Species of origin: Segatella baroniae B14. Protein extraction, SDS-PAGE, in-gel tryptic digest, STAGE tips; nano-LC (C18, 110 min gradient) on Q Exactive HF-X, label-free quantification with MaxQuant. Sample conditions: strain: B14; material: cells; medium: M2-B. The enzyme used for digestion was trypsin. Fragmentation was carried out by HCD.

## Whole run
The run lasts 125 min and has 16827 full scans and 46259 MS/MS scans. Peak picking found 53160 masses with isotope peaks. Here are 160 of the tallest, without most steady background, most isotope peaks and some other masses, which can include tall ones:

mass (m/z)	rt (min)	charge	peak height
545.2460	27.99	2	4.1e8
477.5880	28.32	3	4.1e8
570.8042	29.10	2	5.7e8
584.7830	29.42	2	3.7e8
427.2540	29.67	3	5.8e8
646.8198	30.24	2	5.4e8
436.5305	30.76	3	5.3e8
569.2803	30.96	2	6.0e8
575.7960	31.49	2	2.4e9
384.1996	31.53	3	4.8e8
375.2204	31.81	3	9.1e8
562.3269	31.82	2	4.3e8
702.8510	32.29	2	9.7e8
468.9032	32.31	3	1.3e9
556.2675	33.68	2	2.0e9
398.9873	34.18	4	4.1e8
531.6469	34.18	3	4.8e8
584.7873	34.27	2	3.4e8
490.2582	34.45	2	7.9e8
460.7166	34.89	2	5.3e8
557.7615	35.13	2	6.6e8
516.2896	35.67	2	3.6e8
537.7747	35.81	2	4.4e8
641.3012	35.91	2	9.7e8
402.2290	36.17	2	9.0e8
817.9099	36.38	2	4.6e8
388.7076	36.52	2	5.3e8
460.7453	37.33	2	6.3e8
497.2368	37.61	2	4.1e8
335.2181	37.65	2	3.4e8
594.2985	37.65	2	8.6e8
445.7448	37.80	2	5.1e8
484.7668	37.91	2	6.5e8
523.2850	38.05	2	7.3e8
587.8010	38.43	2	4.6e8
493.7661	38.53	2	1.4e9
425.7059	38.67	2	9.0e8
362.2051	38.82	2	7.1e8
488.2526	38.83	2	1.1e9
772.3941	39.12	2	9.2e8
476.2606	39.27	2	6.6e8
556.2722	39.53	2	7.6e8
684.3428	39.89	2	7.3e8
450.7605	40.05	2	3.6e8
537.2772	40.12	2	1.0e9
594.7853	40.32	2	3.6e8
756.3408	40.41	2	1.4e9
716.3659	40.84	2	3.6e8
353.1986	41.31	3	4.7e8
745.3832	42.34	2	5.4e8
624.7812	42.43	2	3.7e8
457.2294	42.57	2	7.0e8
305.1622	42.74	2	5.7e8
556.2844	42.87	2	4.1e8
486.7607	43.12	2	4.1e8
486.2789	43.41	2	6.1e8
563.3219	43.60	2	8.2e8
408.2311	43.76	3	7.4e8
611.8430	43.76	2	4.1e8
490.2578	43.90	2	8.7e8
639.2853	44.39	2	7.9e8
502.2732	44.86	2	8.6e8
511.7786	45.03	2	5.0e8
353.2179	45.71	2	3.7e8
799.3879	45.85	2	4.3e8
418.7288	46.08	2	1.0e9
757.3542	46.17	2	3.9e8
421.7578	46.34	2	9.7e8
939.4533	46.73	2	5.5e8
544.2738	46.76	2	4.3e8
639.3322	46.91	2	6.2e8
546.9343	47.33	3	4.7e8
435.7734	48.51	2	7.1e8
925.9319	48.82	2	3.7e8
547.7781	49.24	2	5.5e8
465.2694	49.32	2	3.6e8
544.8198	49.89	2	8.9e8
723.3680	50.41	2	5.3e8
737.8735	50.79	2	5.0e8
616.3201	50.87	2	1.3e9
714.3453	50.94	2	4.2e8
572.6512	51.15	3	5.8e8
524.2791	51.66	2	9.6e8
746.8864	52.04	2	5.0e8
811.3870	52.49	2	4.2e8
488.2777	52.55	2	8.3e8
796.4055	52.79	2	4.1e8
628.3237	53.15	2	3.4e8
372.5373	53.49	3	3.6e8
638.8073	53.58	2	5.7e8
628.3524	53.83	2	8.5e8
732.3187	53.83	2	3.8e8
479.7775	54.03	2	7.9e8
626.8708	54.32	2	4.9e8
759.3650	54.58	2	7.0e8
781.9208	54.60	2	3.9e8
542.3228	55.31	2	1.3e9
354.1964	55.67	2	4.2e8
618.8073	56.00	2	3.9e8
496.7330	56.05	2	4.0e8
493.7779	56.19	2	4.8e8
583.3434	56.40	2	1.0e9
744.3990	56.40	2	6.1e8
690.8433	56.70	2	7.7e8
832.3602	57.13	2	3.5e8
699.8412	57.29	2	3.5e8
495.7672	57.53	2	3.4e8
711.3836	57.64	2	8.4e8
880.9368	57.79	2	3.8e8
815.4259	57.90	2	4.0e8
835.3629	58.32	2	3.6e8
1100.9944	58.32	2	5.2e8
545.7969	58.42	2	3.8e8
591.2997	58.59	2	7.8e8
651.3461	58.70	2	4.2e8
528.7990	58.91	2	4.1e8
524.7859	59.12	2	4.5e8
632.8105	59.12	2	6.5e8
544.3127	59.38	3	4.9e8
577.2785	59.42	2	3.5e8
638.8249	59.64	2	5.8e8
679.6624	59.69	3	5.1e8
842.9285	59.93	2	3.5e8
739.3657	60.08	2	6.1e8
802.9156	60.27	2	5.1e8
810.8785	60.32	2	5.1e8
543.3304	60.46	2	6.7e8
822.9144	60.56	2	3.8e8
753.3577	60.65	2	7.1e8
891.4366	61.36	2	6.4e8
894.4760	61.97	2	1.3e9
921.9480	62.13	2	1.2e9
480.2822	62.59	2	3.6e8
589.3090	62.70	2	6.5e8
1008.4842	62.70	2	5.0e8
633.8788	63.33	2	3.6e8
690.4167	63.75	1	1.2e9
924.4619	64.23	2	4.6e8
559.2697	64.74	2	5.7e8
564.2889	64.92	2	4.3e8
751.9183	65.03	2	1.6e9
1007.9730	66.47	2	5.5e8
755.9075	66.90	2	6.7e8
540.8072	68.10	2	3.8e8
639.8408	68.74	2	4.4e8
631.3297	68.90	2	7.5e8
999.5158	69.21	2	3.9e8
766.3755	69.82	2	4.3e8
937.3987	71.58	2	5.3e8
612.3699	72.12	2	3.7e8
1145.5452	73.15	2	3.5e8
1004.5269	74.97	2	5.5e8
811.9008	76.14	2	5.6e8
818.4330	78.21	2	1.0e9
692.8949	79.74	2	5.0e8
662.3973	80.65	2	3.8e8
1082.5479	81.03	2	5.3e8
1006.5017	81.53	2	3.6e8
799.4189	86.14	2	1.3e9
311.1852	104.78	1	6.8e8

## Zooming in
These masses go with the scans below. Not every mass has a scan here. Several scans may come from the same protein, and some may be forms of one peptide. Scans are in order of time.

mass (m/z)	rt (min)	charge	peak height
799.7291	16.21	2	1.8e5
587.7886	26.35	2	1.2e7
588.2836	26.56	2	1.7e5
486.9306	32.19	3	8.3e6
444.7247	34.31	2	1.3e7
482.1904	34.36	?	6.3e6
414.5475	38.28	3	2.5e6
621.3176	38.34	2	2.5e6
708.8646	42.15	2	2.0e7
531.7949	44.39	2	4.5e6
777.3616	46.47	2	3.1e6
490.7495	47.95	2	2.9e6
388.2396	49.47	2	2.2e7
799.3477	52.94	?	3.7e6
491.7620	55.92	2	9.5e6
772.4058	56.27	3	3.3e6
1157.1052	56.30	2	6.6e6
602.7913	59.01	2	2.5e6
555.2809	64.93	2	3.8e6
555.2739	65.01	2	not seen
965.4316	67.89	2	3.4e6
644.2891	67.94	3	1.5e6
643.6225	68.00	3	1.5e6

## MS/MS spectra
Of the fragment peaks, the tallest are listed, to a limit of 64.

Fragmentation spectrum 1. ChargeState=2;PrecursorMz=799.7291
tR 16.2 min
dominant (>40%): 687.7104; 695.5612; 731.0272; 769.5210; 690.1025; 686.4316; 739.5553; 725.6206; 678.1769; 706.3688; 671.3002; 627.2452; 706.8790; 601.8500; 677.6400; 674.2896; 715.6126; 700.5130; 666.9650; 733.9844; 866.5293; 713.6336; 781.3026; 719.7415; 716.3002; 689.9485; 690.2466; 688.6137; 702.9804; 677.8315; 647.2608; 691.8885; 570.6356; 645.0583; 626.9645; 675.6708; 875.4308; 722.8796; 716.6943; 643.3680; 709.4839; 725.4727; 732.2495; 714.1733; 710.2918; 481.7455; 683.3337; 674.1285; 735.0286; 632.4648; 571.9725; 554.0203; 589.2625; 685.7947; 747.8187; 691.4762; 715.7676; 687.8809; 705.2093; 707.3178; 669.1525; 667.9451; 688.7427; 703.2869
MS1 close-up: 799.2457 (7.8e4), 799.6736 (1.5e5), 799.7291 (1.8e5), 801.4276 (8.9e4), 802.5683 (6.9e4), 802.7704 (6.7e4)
Matches: unassigned

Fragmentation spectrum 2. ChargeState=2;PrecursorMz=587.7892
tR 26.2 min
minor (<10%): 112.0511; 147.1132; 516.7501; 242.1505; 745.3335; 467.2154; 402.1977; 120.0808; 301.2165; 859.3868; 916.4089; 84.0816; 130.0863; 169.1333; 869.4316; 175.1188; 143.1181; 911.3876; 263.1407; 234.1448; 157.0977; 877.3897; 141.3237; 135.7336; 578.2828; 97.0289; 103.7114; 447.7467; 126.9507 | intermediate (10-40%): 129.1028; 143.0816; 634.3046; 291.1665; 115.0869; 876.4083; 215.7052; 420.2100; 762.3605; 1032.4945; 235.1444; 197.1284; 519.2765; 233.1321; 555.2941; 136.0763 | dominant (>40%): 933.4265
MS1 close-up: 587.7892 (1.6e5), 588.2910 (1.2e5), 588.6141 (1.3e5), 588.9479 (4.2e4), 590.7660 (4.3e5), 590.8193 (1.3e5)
Matches:
* AAVGNQDVEGSK - 99%
Peak annotations: 147.11 = y1, 234.14 = y2, 291.17 = y3, 420.21 = y4, 519.28 = y5, 634.30 = y6, 762.36 = y7, 876.41 = y8, 933.43 = y9, 467.22 = y9^2, 1032.49 = y10, 516.75 = y10^2, 143.08 = b2, 242.15 = b3, 129.10 = y1-H2O, 130.09 = y1-NH3, 402.20 = y4-H2O, 745.33 = y7-NH3, 859.39 = y8-NH3, 916.41 = y9-NH3, 115.09 = a2, 157.10 = internal VG, 84.08 = immonium K-NH3

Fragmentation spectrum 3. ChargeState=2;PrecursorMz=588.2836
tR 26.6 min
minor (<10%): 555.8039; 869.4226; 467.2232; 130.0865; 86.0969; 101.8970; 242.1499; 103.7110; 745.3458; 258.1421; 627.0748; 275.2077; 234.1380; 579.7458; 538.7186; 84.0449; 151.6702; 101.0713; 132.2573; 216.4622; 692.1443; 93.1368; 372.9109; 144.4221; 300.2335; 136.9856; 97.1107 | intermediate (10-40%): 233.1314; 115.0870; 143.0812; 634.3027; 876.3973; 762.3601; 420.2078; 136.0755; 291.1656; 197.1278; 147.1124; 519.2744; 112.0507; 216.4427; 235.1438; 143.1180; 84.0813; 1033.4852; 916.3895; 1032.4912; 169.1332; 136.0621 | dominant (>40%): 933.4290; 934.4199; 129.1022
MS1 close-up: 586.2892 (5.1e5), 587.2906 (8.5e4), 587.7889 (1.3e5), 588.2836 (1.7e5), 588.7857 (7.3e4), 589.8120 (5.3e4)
Matches:
* AAVGNQDVEGSK isolated at M+1 - 85%
Peak annotations: 147.11 = y1, 291.17 = y3, 420.21 = y4, 519.27 = y5, 634.30 = y6, 762.36 = y7, 876.40 = y8, 933.43 = y9, 1032.49 = y10, 143.08 = b2, 242.15 = b3, 129.10 = y1-H2O, 130.09 = y1-NH3, 916.39 = y9-NH3, 115.09 = a2, 84.04 = immonium E-H2O, 84.08 = immonium K-NH3, 101.07 = immonium Q

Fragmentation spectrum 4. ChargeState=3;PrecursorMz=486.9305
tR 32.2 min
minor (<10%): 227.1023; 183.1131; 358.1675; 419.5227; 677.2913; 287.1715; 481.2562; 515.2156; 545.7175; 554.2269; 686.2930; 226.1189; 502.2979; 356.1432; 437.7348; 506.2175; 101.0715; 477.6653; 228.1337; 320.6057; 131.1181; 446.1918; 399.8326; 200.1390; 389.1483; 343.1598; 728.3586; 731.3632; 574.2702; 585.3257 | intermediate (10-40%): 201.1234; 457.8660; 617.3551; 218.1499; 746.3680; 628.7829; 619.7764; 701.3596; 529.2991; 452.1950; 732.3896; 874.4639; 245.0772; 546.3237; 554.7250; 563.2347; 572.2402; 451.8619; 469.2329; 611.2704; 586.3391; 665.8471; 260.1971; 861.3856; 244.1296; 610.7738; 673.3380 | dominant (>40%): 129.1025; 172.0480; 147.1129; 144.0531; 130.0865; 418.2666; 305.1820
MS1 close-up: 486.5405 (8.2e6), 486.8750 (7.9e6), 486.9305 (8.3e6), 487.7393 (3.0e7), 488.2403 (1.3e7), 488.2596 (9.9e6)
Matches:
* KDELVKEDNQLK - 99%
Peak annotations: 147.11 = y1, 260.20 = y2, 502.30 = y4, 746.37 = y6, 874.46 = y7, 437.73 = y7^2, 665.85 = y11^2, 244.13 = b2, 585.33 = b5, 129.10 = y1-H2O, 130.09 = y1-NH3, 728.36 = y6-H2O, 226.12 = b2-H2O, 227.10 = b2-NH3, 356.14 = b3-NH3, 469.23 = b4-NH3, 481.26 = parent-NH3^3, 101.07 = immonium Q

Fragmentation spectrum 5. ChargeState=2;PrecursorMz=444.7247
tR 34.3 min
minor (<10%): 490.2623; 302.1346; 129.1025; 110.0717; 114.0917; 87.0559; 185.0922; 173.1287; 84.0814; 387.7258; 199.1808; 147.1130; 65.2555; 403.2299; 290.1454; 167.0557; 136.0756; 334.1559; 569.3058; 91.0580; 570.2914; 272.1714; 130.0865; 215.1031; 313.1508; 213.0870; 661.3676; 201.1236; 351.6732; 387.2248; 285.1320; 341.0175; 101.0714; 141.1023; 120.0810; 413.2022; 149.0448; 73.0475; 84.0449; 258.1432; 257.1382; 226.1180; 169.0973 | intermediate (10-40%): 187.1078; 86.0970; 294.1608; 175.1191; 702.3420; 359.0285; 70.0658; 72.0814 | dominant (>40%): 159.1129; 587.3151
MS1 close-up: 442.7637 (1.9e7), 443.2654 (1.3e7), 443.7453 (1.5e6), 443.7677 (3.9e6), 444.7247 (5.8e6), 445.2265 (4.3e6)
Matches:
* SVDPSLDR - 99%
Peak annotations: 175.12 = y1, 290.15 = y2, 403.23 = y3, 490.26 = y4, 587.32 = y5, 294.16 = y5^2, 702.34 = y6, 351.67 = y6^2, 187.11 = b2, 302.13 = b3, 569.31 = y5-H2O, 570.29 = y5-NH3, 169.10 = b2-H2O, 159.11 = a2, 173.13 = internal SL-CO, 185.09 = internal PS, 201.12 = internal SL, 213.09 = internal DP, 215.10 = internal VD, 413.20 = internal DPSL, 70.07 = immonium P, 72.08 = immonium V, 86.10 = immonium L/I

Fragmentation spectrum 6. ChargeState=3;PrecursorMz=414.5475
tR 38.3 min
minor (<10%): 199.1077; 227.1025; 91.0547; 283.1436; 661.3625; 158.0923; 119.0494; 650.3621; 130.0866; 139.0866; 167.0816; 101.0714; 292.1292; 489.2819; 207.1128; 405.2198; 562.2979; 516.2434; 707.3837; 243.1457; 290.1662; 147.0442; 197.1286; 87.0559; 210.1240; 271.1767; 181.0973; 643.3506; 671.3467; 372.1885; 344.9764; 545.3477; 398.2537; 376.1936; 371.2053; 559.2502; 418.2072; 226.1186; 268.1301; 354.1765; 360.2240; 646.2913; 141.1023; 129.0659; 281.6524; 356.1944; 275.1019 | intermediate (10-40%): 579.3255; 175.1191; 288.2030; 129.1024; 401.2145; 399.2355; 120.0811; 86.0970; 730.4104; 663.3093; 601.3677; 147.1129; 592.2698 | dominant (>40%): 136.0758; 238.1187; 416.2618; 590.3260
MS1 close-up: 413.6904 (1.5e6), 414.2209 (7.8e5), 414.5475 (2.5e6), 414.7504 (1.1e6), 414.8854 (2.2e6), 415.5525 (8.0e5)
Matches:
* NKEYGAYQLR - 99%
Peak annotations: 175.12 = y1, 288.20 = y2, 416.26 = y3, 579.33 = y4, 290.17 = y4^2, 650.36 = y5, 707.38 = y6, 243.15 = b2, 372.19 = b3, 268.13 = b4^2, 592.27 = b5, 663.31 = b6, 158.09 = y1-NH3, 271.18 = y2-NH3, 398.25 = y3-H2O, 399.24 = y3-NH3, 562.30 = y4-NH3, 281.65 = y4-NH3^2, 226.12 = b2-NH3, 354.18 = b3-H2O, 87.06 = a1, 129.07 = internal GA, 292.13 = internal YQ, 86.10 = immonium L/I, 101.07 = immonium Q, 136.08 = immonium Y

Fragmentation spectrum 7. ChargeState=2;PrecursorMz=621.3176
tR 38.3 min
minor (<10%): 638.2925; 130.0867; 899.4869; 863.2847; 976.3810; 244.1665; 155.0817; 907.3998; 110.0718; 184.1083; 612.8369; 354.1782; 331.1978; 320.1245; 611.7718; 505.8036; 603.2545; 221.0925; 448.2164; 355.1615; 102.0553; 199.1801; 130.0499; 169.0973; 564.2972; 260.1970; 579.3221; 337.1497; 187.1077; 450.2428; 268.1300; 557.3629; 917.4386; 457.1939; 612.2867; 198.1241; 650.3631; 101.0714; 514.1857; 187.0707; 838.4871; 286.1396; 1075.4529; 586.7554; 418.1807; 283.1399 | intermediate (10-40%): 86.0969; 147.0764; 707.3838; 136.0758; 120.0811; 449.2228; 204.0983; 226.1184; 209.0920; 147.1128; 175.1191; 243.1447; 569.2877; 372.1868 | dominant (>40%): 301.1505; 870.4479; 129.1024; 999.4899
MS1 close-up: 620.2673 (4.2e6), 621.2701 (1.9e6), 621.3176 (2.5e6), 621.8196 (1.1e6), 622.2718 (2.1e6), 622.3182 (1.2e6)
The same neutral mass as scan 6, at another charge and at about the same time. Shared peaks include scan 6's b2, b3, y1, y4, y5 and y6.
Matches:
* NKEYGAYQLR - 99%
Peak annotations: 175.12 = y1, 579.32 = y4, 650.36 = y5, 707.38 = y6, 870.45 = y7, 999.49 = y8, 564.30 = y9^2, 243.14 = b2, 372.19 = b3, 226.12 = b2-NH3, 354.18 = b3-H2O, 355.16 = b3-NH3, 86.10 = immonium L/I, 101.07 = immonium Q, 102.06 = immonium E, 136.08 = immonium Y

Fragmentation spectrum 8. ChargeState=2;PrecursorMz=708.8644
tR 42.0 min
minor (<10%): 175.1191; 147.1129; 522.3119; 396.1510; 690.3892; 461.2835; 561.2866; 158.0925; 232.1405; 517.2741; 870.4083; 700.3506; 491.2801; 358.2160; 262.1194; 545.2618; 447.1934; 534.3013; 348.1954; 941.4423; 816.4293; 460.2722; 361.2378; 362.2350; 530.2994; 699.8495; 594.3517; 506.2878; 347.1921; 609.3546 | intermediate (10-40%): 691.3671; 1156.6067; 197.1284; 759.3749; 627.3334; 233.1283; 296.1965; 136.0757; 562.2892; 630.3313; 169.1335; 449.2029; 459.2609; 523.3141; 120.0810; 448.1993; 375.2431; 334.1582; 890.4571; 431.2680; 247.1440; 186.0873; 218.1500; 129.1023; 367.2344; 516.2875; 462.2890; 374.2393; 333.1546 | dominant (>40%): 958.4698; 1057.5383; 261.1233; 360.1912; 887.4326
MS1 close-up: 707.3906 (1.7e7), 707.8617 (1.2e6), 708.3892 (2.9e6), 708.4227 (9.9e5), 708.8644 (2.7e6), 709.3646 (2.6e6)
Matches:
* YPVVAQENGVQGR - 99%
Peak annotations: 175.12 = y1, 232.14 = y2, 516.29 = y5, 630.33 = y6, 759.37 = y7, 887.43 = y8, 1156.61 = y11, 627.33 = y12^2, 261.12 = b2, 360.19 = b3, 459.26 = b4, 530.30 = b5, 958.47 = b9, 1057.54 = b10, 158.09 = y1-NH3, 870.41 = y8-NH3, 941.44 = b9-NH3, 233.13 = a2, 431.27 = a4, 700.35 = parent-NH3^2, 169.13 = internal PV-CO, 186.09 = internal QG, 197.13 = internal PV, 296.20 = internal PVV, 367.23 = internal PVVA, 136.08 = immonium Y

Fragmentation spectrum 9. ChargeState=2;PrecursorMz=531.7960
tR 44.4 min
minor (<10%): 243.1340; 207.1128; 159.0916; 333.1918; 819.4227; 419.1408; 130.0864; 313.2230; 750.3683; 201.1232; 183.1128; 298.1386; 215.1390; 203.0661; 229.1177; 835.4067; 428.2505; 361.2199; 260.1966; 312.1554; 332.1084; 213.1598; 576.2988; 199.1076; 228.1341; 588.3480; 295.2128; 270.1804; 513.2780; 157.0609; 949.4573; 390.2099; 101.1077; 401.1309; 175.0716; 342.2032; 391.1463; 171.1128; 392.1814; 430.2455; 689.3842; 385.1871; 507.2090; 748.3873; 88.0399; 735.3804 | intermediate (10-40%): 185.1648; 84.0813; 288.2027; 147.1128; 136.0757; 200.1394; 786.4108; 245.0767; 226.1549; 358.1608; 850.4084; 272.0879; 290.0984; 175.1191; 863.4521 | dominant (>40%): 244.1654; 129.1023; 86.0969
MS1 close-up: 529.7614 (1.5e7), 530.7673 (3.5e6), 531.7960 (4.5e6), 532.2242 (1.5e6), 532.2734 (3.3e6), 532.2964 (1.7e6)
Matches:
* AKIDLYDPK - 99%
Peak annotations: 147.11 = y1, 244.17 = y2, 750.37 = y6, 863.45 = y7, 200.14 = b2, 313.22 = b3, 428.25 = b4, 819.42 = b7, 129.10 = y1-H2O, 130.09 = y1-NH3, 226.15 = y2-H2O, 183.11 = b2-NH3, 295.21 = b3-H2O, 342.20 = internal IDL, 392.18 = internal DLY, 507.21 = internal DLYD, 84.08 = immonium K-NH3, 86.10 = immonium L/I, 88.04 = immonium D, 101.11 = immonium K, 136.08 = immonium Y

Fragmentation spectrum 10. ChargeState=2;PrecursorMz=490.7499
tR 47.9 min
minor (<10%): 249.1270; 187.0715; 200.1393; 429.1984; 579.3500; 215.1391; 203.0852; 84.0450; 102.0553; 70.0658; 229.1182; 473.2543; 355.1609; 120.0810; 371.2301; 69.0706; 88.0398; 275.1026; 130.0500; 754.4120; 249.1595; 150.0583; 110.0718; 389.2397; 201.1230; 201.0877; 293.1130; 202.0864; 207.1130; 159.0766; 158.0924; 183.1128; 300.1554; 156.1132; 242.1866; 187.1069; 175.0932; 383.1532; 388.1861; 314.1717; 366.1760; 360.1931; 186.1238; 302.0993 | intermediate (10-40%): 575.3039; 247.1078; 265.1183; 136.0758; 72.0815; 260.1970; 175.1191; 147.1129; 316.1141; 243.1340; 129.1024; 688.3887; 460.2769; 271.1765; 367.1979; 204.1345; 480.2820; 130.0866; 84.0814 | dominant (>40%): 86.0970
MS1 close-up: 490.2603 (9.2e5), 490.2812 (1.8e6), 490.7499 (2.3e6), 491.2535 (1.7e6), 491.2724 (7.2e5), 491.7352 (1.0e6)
Matches: unidentified

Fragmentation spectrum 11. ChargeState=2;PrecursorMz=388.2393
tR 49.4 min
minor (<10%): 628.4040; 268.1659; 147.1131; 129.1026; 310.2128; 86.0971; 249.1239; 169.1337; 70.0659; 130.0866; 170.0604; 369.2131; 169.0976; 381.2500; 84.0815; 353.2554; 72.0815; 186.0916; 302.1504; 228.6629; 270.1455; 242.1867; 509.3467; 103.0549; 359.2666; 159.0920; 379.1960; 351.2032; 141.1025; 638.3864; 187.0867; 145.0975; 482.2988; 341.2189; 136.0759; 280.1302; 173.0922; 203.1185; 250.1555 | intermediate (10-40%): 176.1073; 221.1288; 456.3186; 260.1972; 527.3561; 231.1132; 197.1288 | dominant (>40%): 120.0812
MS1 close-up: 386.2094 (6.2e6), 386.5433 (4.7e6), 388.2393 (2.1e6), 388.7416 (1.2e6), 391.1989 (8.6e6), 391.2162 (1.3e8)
Matches:
* FTAPVIK - 99%
Peak annotations: 147.11 = y1, 260.20 = y2, 359.27 = y3, 456.32 = y4, 228.66 = y4^2, 527.36 = y5, 628.40 = y6, 249.12 = b2, 129.10 = y1-H2O, 130.09 = y1-NH3, 242.19 = y2-H2O, 231.11 = b2-H2O, 302.15 = b3-H2O, 221.13 = a2, 141.10 = internal AP-CO, 145.10 = internal TA-CO, 169.10 = internal AP, 169.13 = internal PV-CO, 173.09 = internal TA, 197.13 = internal PV, 268.17 = internal APV, 270.15 = internal TAP, 310.21 = internal PVI, 369.21 = internal TAPV, 381.25 = internal APVI, 70.07 = immonium P, 72.08 = immonium V, 84.08 = immonium K-NH3, 86.10 = immonium L/I, 120.08 = immonium F

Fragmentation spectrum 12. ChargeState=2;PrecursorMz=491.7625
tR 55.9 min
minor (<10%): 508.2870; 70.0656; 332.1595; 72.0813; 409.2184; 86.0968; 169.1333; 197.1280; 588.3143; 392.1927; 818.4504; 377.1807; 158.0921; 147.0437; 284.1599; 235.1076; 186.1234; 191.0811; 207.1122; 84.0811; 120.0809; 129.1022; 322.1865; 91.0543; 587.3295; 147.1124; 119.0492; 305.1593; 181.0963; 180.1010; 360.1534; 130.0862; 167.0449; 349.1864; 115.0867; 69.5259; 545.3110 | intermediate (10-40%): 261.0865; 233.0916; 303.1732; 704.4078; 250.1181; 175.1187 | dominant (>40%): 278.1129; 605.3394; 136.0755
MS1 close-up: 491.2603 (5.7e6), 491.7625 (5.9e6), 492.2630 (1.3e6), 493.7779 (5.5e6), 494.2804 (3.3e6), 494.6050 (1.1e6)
Matches:
* YNVPVSFR isolated at M+1 - 99%
Peak annotations: 175.12 = y1, 322.19 = y2, 409.22 = y3, 508.29 = y4, 605.34 = y5, 303.17 = y5^2, 704.41 = y6, 818.45 = y7, 278.11 = b2, 377.18 = b3, 158.09 = y1-NH3, 305.16 = y2-NH3, 392.19 = y3-NH3, 587.33 = y5-H2O, 588.31 = y5-NH3, 261.09 = b2-NH3, 360.15 = b3-NH3, 250.12 = a2, 349.19 = a3, 169.13 = internal VP-CO, 197.13 = internal VP, 207.11 = internal SF-CO, 235.11 = internal SF, 284.16 = internal PVS, 70.07 = immonium P, 72.08 = immonium V, 120.08 = immonium F, 136.08 = immonium Y

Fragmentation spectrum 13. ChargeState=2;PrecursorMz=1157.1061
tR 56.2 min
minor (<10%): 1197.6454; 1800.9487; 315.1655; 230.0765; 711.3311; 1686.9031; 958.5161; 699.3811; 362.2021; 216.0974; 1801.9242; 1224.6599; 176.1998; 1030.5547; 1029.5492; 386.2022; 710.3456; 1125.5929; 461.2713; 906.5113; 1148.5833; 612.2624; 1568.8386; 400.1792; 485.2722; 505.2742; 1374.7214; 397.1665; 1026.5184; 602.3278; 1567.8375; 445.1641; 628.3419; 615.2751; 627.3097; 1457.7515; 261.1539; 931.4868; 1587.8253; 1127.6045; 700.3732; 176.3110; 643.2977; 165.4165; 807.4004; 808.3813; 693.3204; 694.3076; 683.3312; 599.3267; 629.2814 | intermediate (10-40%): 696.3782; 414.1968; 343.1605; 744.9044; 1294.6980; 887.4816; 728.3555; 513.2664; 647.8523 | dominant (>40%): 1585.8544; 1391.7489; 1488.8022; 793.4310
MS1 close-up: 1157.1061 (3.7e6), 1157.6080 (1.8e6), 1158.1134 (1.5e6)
Matches:
* NDIAVNTPPPPPAAAPTEVVTNK - 99%
Peak annotations: 261.15 = y2, 362.20 = y3, 461.27 = y4, 887.48 = y8, 958.52 = y9, 1029.55 = y10, 1197.65 = y12, 599.33 = y12^2, 1294.70 = y13, 647.85 = y13^2, 1391.75 = y14, 696.38 = y14^2, 1488.80 = y15, 744.90 = y15^2, 1585.85 = y16, 793.43 = y16^2, 1686.90 = y17, 1800.95 = y18, 230.08 = b2, 343.16 = b3, 414.20 = b4, 513.27 = b5, 627.31 = b6, 728.36 = b7, 1374.72 = y14-NH3, 1567.84 = y16-H2O, 1568.84 = y16-NH3, 397.17 = b4-NH3, 710.35 = b7-H2O, 711.33 = b7-NH3, 807.40 = b8-H2O, 808.38 = b8-NH3, 315.17 = a3, 386.20 = a4, 485.27 = a5, 1148.58 = parent-NH3^2, 216.10 = internal NT, 505.27 = internal PPPAAA, 1030.55 = y10 iso1

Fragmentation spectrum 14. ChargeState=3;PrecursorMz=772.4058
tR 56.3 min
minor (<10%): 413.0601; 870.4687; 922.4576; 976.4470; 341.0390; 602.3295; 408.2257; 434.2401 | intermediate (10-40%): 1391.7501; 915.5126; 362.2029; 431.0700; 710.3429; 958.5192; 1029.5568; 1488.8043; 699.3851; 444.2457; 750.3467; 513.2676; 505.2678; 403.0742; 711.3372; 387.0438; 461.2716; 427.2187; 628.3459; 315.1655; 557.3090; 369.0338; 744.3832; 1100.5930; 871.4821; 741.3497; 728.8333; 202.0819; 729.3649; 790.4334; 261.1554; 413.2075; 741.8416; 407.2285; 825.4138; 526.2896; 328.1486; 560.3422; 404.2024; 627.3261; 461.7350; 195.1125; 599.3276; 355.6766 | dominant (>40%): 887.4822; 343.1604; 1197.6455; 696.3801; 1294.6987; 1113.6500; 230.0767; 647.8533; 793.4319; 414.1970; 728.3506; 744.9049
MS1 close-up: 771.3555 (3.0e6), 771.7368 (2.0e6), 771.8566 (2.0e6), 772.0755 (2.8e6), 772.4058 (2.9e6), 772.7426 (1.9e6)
Matches:
* NDIAVNTPPPPPAAAPTEVVTNK isolated at M+2 - 99%
Peak annotations: 261.16 = y2, 362.20 = y3, 461.27 = y4, 560.34 = y5, 790.43 = y7, 887.48 = y8, 444.25 = y8^2, 958.52 = y9, 1029.56 = y10, 1100.59 = y11, 1197.65 = y12, 599.33 = y12^2, 1294.70 = y13, 647.85 = y13^2, 1391.75 = y14, 696.38 = y14^2, 1488.80 = y15, 744.90 = y15^2, 793.43 = y16^2, 230.08 = b2, 343.16 = b3, 414.20 = b4, 513.27 = b5, 728.35 = b7, 825.41 = b8, 922.46 = b9, 710.34 = b7-H2O, 711.34 = b7-NH3, 202.08 = a2, 315.17 = a3, 195.11 = internal PP, 328.15 = internal PTE, 408.23 = internal PPAAA, 427.22 = internal PTEV, 434.24 = internal PPPAA, 526.29 = internal PTEVV, 557.31 = internal PPPPPA

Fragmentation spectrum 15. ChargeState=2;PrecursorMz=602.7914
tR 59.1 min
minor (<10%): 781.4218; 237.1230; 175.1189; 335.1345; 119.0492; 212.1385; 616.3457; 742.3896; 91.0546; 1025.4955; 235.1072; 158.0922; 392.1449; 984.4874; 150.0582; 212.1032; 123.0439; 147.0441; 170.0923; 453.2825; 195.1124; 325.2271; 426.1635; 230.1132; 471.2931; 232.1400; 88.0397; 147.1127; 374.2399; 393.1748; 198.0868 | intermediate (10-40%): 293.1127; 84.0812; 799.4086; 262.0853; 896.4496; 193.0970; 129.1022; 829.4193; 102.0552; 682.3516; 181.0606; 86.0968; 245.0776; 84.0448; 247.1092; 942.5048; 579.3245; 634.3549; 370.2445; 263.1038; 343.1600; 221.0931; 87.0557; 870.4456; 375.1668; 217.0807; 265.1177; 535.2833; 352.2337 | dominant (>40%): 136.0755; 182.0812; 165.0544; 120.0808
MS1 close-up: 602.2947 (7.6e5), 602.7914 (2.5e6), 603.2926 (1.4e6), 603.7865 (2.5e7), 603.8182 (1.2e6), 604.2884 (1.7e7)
Matches:
* GYNAGYSFLGR - 99%
Peak annotations: 175.12 = y1, 232.14 = y2, 579.32 = y5, 742.39 = y6, 799.41 = y7, 870.45 = y8, 984.49 = y9, 221.09 = b2, 335.13 = b3, 158.09 = y1-NH3, 193.10 = a2, 86.10 = immonium L/I, 87.06 = immonium N, 120.08 = immonium F, 136.08 = immonium Y

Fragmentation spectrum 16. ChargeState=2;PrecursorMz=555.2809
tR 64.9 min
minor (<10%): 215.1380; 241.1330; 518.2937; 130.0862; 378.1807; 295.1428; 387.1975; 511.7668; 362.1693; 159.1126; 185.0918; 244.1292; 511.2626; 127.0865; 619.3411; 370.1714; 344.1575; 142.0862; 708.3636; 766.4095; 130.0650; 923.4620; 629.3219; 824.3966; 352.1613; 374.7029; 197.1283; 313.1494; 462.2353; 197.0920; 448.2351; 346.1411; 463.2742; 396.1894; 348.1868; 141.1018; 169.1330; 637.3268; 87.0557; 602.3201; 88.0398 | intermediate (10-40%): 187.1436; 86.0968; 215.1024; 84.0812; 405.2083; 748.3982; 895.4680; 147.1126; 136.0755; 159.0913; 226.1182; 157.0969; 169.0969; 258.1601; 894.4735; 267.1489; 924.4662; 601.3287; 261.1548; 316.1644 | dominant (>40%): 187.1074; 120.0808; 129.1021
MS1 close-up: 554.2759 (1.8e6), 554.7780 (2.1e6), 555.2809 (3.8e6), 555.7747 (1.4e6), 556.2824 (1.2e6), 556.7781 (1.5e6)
Matches:
* WVDMVFANK - 90%
Peak annotations: 147.11 = y1, 261.15 = y2, 824.40 = y7, 923.46 = y8, 462.24 = y8^2, 129.10 = y1-H2O, 130.09 = y1-NH3, 244.13 = y2-NH3, 258.16 = a2, 346.14 = internal VDM, 378.18 = internal MVF, 84.08 = immonium K-NH3, 87.06 = immonium N, 88.04 = immonium D, 120.08 = immonium F, 159.09 = immonium W

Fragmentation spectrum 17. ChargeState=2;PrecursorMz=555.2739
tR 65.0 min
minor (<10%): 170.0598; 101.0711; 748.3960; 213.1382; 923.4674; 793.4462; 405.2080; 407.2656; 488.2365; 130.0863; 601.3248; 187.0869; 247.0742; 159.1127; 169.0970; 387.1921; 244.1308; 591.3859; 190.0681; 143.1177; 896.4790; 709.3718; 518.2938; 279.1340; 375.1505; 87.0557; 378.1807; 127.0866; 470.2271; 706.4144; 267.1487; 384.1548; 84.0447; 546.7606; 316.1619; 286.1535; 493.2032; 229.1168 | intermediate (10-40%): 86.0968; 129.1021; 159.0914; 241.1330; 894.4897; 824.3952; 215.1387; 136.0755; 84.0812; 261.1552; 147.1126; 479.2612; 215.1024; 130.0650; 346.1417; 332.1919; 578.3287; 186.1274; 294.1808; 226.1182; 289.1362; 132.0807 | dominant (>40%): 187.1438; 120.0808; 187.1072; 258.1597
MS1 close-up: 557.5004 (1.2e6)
The same precursor as scan 16 and at about the same time. Shared peaks include that scan's y1, y2, y7 and y8.
Matches:
* WVDMVFANK - 99%
Peak annotations: 147.11 = y1, 261.16 = y2, 332.19 = y3, 479.26 = y4, 578.33 = y5, 709.37 = y6, 824.40 = y7, 923.47 = y8, 286.15 = b2, 129.10 = y1-H2O, 130.09 = y1-NH3, 244.13 = y2-NH3, 258.16 = a2, 546.76 = parent-NH3^2, 346.14 = internal VDM, 378.18 = internal MVF, 84.08 = immonium K-NH3, 87.06 = immonium N, 120.08 = immonium F, 159.09 = immonium W

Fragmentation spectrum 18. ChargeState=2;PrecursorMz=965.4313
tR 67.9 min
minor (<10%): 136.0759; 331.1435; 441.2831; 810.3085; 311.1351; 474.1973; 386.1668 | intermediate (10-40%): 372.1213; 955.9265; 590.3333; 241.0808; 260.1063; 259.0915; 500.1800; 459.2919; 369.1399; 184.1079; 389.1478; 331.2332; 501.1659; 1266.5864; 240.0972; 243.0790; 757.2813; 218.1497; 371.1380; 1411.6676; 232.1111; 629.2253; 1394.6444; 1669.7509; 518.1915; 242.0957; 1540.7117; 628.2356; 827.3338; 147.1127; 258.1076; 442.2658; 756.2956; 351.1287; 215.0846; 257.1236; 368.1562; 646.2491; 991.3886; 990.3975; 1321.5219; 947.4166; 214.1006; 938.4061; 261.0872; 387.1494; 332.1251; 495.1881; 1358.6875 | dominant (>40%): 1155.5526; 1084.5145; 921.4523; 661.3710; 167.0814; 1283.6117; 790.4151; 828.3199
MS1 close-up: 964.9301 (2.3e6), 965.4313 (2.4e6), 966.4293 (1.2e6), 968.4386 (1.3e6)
Matches:
* QMEEQQAYMEAMQLAK isolated at M+1 - 99%
Peak annotations: 147.11 = y1, 218.15 = y2, 331.23 = y3, 459.29 = y4, 590.33 = y5, 661.37 = y6, 790.42 = y7, 921.45 = y8, 1084.51 = y9, 1155.55 = y10, 1283.61 = y11, 1411.67 = y12, 1540.71 = y13, 1669.75 = y14, 260.11 = b2, 389.15 = b3, 518.19 = b4, 646.25 = b5, 441.28 = y4-H2O, 442.27 = y4-NH3, 1266.59 = y11-NH3, 1394.64 = y12-NH3, 242.10 = b2-H2O, 243.08 = b2-NH3, 371.14 = b3-H2O, 372.12 = b3-NH3, 500.18 = b4-H2O, 501.17 = b4-NH3, 628.24 = b5-H2O, 629.23 = b5-NH3, 756.30 = b6-H2O, 757.28 = b6-NH3, 827.33 = b7-H2O, 828.32 = b7-NH3, 990.40 = b8-H2O, 991.39 = b8-NH3, 1321.52 = b11-H2O, 232.11 = a2, 955.93 = parent-H2O^2, 240.10 = internal EQ-H2O, 241.08 = internal EE-H2O, 257.12 = internal QQ, 258.11 = internal EQ, 259.09 = internal EE, 331.14 = internal AMQ, 332.13 = internal MEA, 368.16 = internal EQQ-H2O, 369.14 = internal EEQ-H2O, 386.17 = internal EQQ, 387.15 = internal EEQ, 495.19 = internal AYME, 136.08 = immonium Y

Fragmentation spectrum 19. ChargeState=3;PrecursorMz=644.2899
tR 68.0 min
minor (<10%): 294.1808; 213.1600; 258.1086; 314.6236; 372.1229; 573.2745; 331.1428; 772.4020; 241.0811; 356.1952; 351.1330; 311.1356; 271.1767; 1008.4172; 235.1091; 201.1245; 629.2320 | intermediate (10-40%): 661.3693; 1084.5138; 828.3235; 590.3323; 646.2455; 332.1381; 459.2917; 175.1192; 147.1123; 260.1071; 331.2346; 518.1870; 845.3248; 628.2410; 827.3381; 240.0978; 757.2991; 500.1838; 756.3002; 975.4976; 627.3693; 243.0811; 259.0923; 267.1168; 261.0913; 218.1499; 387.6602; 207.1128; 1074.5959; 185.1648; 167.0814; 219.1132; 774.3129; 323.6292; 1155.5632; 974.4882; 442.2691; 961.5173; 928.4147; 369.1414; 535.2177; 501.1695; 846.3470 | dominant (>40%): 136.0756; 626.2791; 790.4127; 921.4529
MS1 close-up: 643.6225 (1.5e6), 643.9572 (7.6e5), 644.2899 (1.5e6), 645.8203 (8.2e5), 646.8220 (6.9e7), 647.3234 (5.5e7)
Matches:
* QMEEQQAYMEAMQLAK isolated at M+2 - 99%
Peak annotations: 147.11 = y1, 218.15 = y2, 331.23 = y3, 459.29 = y4, 590.33 = y5, 661.37 = y6, 790.41 = y7, 921.45 = y8, 1084.51 = y9, 1155.56 = y10, 260.11 = b2, 518.19 = b4, 646.25 = b5, 774.31 = b6, 1008.42 = b8, 201.12 = y2-NH3, 442.27 = y4-NH3, 772.40 = y7-H2O, 243.08 = b2-NH3, 372.12 = b3-NH3, 500.18 = b4-H2O, 501.17 = b4-NH3, 628.24 = b5-H2O, 629.23 = b5-NH3, 756.30 = b6-H2O, 827.34 = b7-H2O, 828.32 = b7-NH3, 207.11 = internal AY-CO, 235.11 = internal AY, 240.10 = internal EQ-H2O, 241.08 = internal EE-H2O, 258.11 = internal EQ, 259.09 = internal EE, 261.09 = internal ME, 331.14 = internal AMQ, 136.08 = immonium Y, 757.30 = b6-H2O iso1

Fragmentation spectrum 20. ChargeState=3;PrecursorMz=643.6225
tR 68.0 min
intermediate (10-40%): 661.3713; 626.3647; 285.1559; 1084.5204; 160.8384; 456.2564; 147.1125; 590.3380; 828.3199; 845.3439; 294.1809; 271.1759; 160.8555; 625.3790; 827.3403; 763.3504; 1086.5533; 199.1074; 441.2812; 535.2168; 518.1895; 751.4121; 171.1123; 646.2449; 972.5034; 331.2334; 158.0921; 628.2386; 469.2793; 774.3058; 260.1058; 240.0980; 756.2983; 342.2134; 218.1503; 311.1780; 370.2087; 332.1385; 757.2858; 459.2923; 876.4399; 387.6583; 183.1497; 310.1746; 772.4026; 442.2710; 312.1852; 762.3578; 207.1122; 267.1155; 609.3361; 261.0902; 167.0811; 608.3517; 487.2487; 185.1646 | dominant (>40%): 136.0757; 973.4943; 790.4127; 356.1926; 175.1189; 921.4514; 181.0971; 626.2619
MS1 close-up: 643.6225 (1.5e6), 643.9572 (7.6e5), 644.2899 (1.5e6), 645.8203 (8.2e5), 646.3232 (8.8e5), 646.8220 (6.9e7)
Matches:
* QMEEQQAYMEAMQLAK - 99%
Peak annotations: 147.11 = y1, 218.15 = y2, 331.23 = y3, 459.29 = y4, 590.34 = y5, 661.37 = y6, 790.41 = y7, 921.45 = y8, 1084.52 = y9, 260.11 = b2, 518.19 = b4, 646.24 = b5, 774.31 = b6, 845.34 = b7, 441.28 = y4-H2O, 442.27 = y4-NH3, 772.40 = y7-H2O, 628.24 = b5-H2O, 756.30 = b6-H2O, 757.29 = b6-NH3, 827.34 = b7-H2O, 828.32 = b7-NH3, 136.08 = immonium Y

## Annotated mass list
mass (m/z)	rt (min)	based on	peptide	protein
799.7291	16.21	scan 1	unknown	-
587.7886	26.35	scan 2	AAVGNQDVEGSK	Putative TonB protein (D8E015)
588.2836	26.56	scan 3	AAVGNQDVEGSK isolated at M+1	Putative TonB protein (D8E015)
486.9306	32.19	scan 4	KDELVKEDNQLK	Putative TonB protein (D8E015)
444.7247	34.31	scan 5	SVDPSLDR	Putative TonB protein (D8E015)
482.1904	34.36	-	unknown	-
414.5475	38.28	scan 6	NKEYGAYQLR	Putative TonB protein (D8E015)
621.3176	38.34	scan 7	NKEYGAYQLR	Putative TonB protein (D8E015)
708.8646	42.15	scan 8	YPVVAQENGVQGR	Putative TonB protein (D8E015)
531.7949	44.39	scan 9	AKIDLYDPK	Putative TonB protein (D8E015)
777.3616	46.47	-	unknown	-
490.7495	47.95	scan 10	unknown	-
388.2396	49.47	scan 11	FTAPVIK	Putative TonB protein (D8E015)
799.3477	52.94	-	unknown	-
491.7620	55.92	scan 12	YNVPVSFR isolated at M+1	Putative TonB protein (D8E015)
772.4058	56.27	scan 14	NDIAVNTPPPPPAAAPTEVVTNK isolated at M+2	Putative TonB protein (D8E015)
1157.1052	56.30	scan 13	NDIAVNTPPPPPAAAPTEVVTNK	Putative TonB protein (D8E015)
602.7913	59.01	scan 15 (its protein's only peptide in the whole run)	GYNAGYSFLGR	Mannonate dehydratase 2 (D-mannonate hydrolase 2) (D8DST9) (rests on one peptide)
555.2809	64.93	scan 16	WVDMVFANK	Putative TonB protein (D8E015)
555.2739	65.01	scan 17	WVDMVFANK	Putative TonB protein (D8E015)
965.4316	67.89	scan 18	QMEEQQAYMEAMQLAK isolated at M+1	Putative TonB protein (D8E015)
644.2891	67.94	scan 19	QMEEQQAYMEAMQLAK isolated at M+2	Putative TonB protein (D8E015)
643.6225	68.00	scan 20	QMEEQQAYMEAMQLAK	Putative TonB protein (D8E015)

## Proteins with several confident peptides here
- Scans 2, 3, 4, 5, 6, 7, 8, 9, 11, 12, 13, 14, 16, 17, 18, 19 and 20: 11 peptides of Putative TonB protein (PBR_1105, D8E015, Segatella baroniae). These scans cover residues 2-29, 63-78, 113-131, 140-151, 160-182, 210-222, 243-250 and 276-283 of its 285 residues.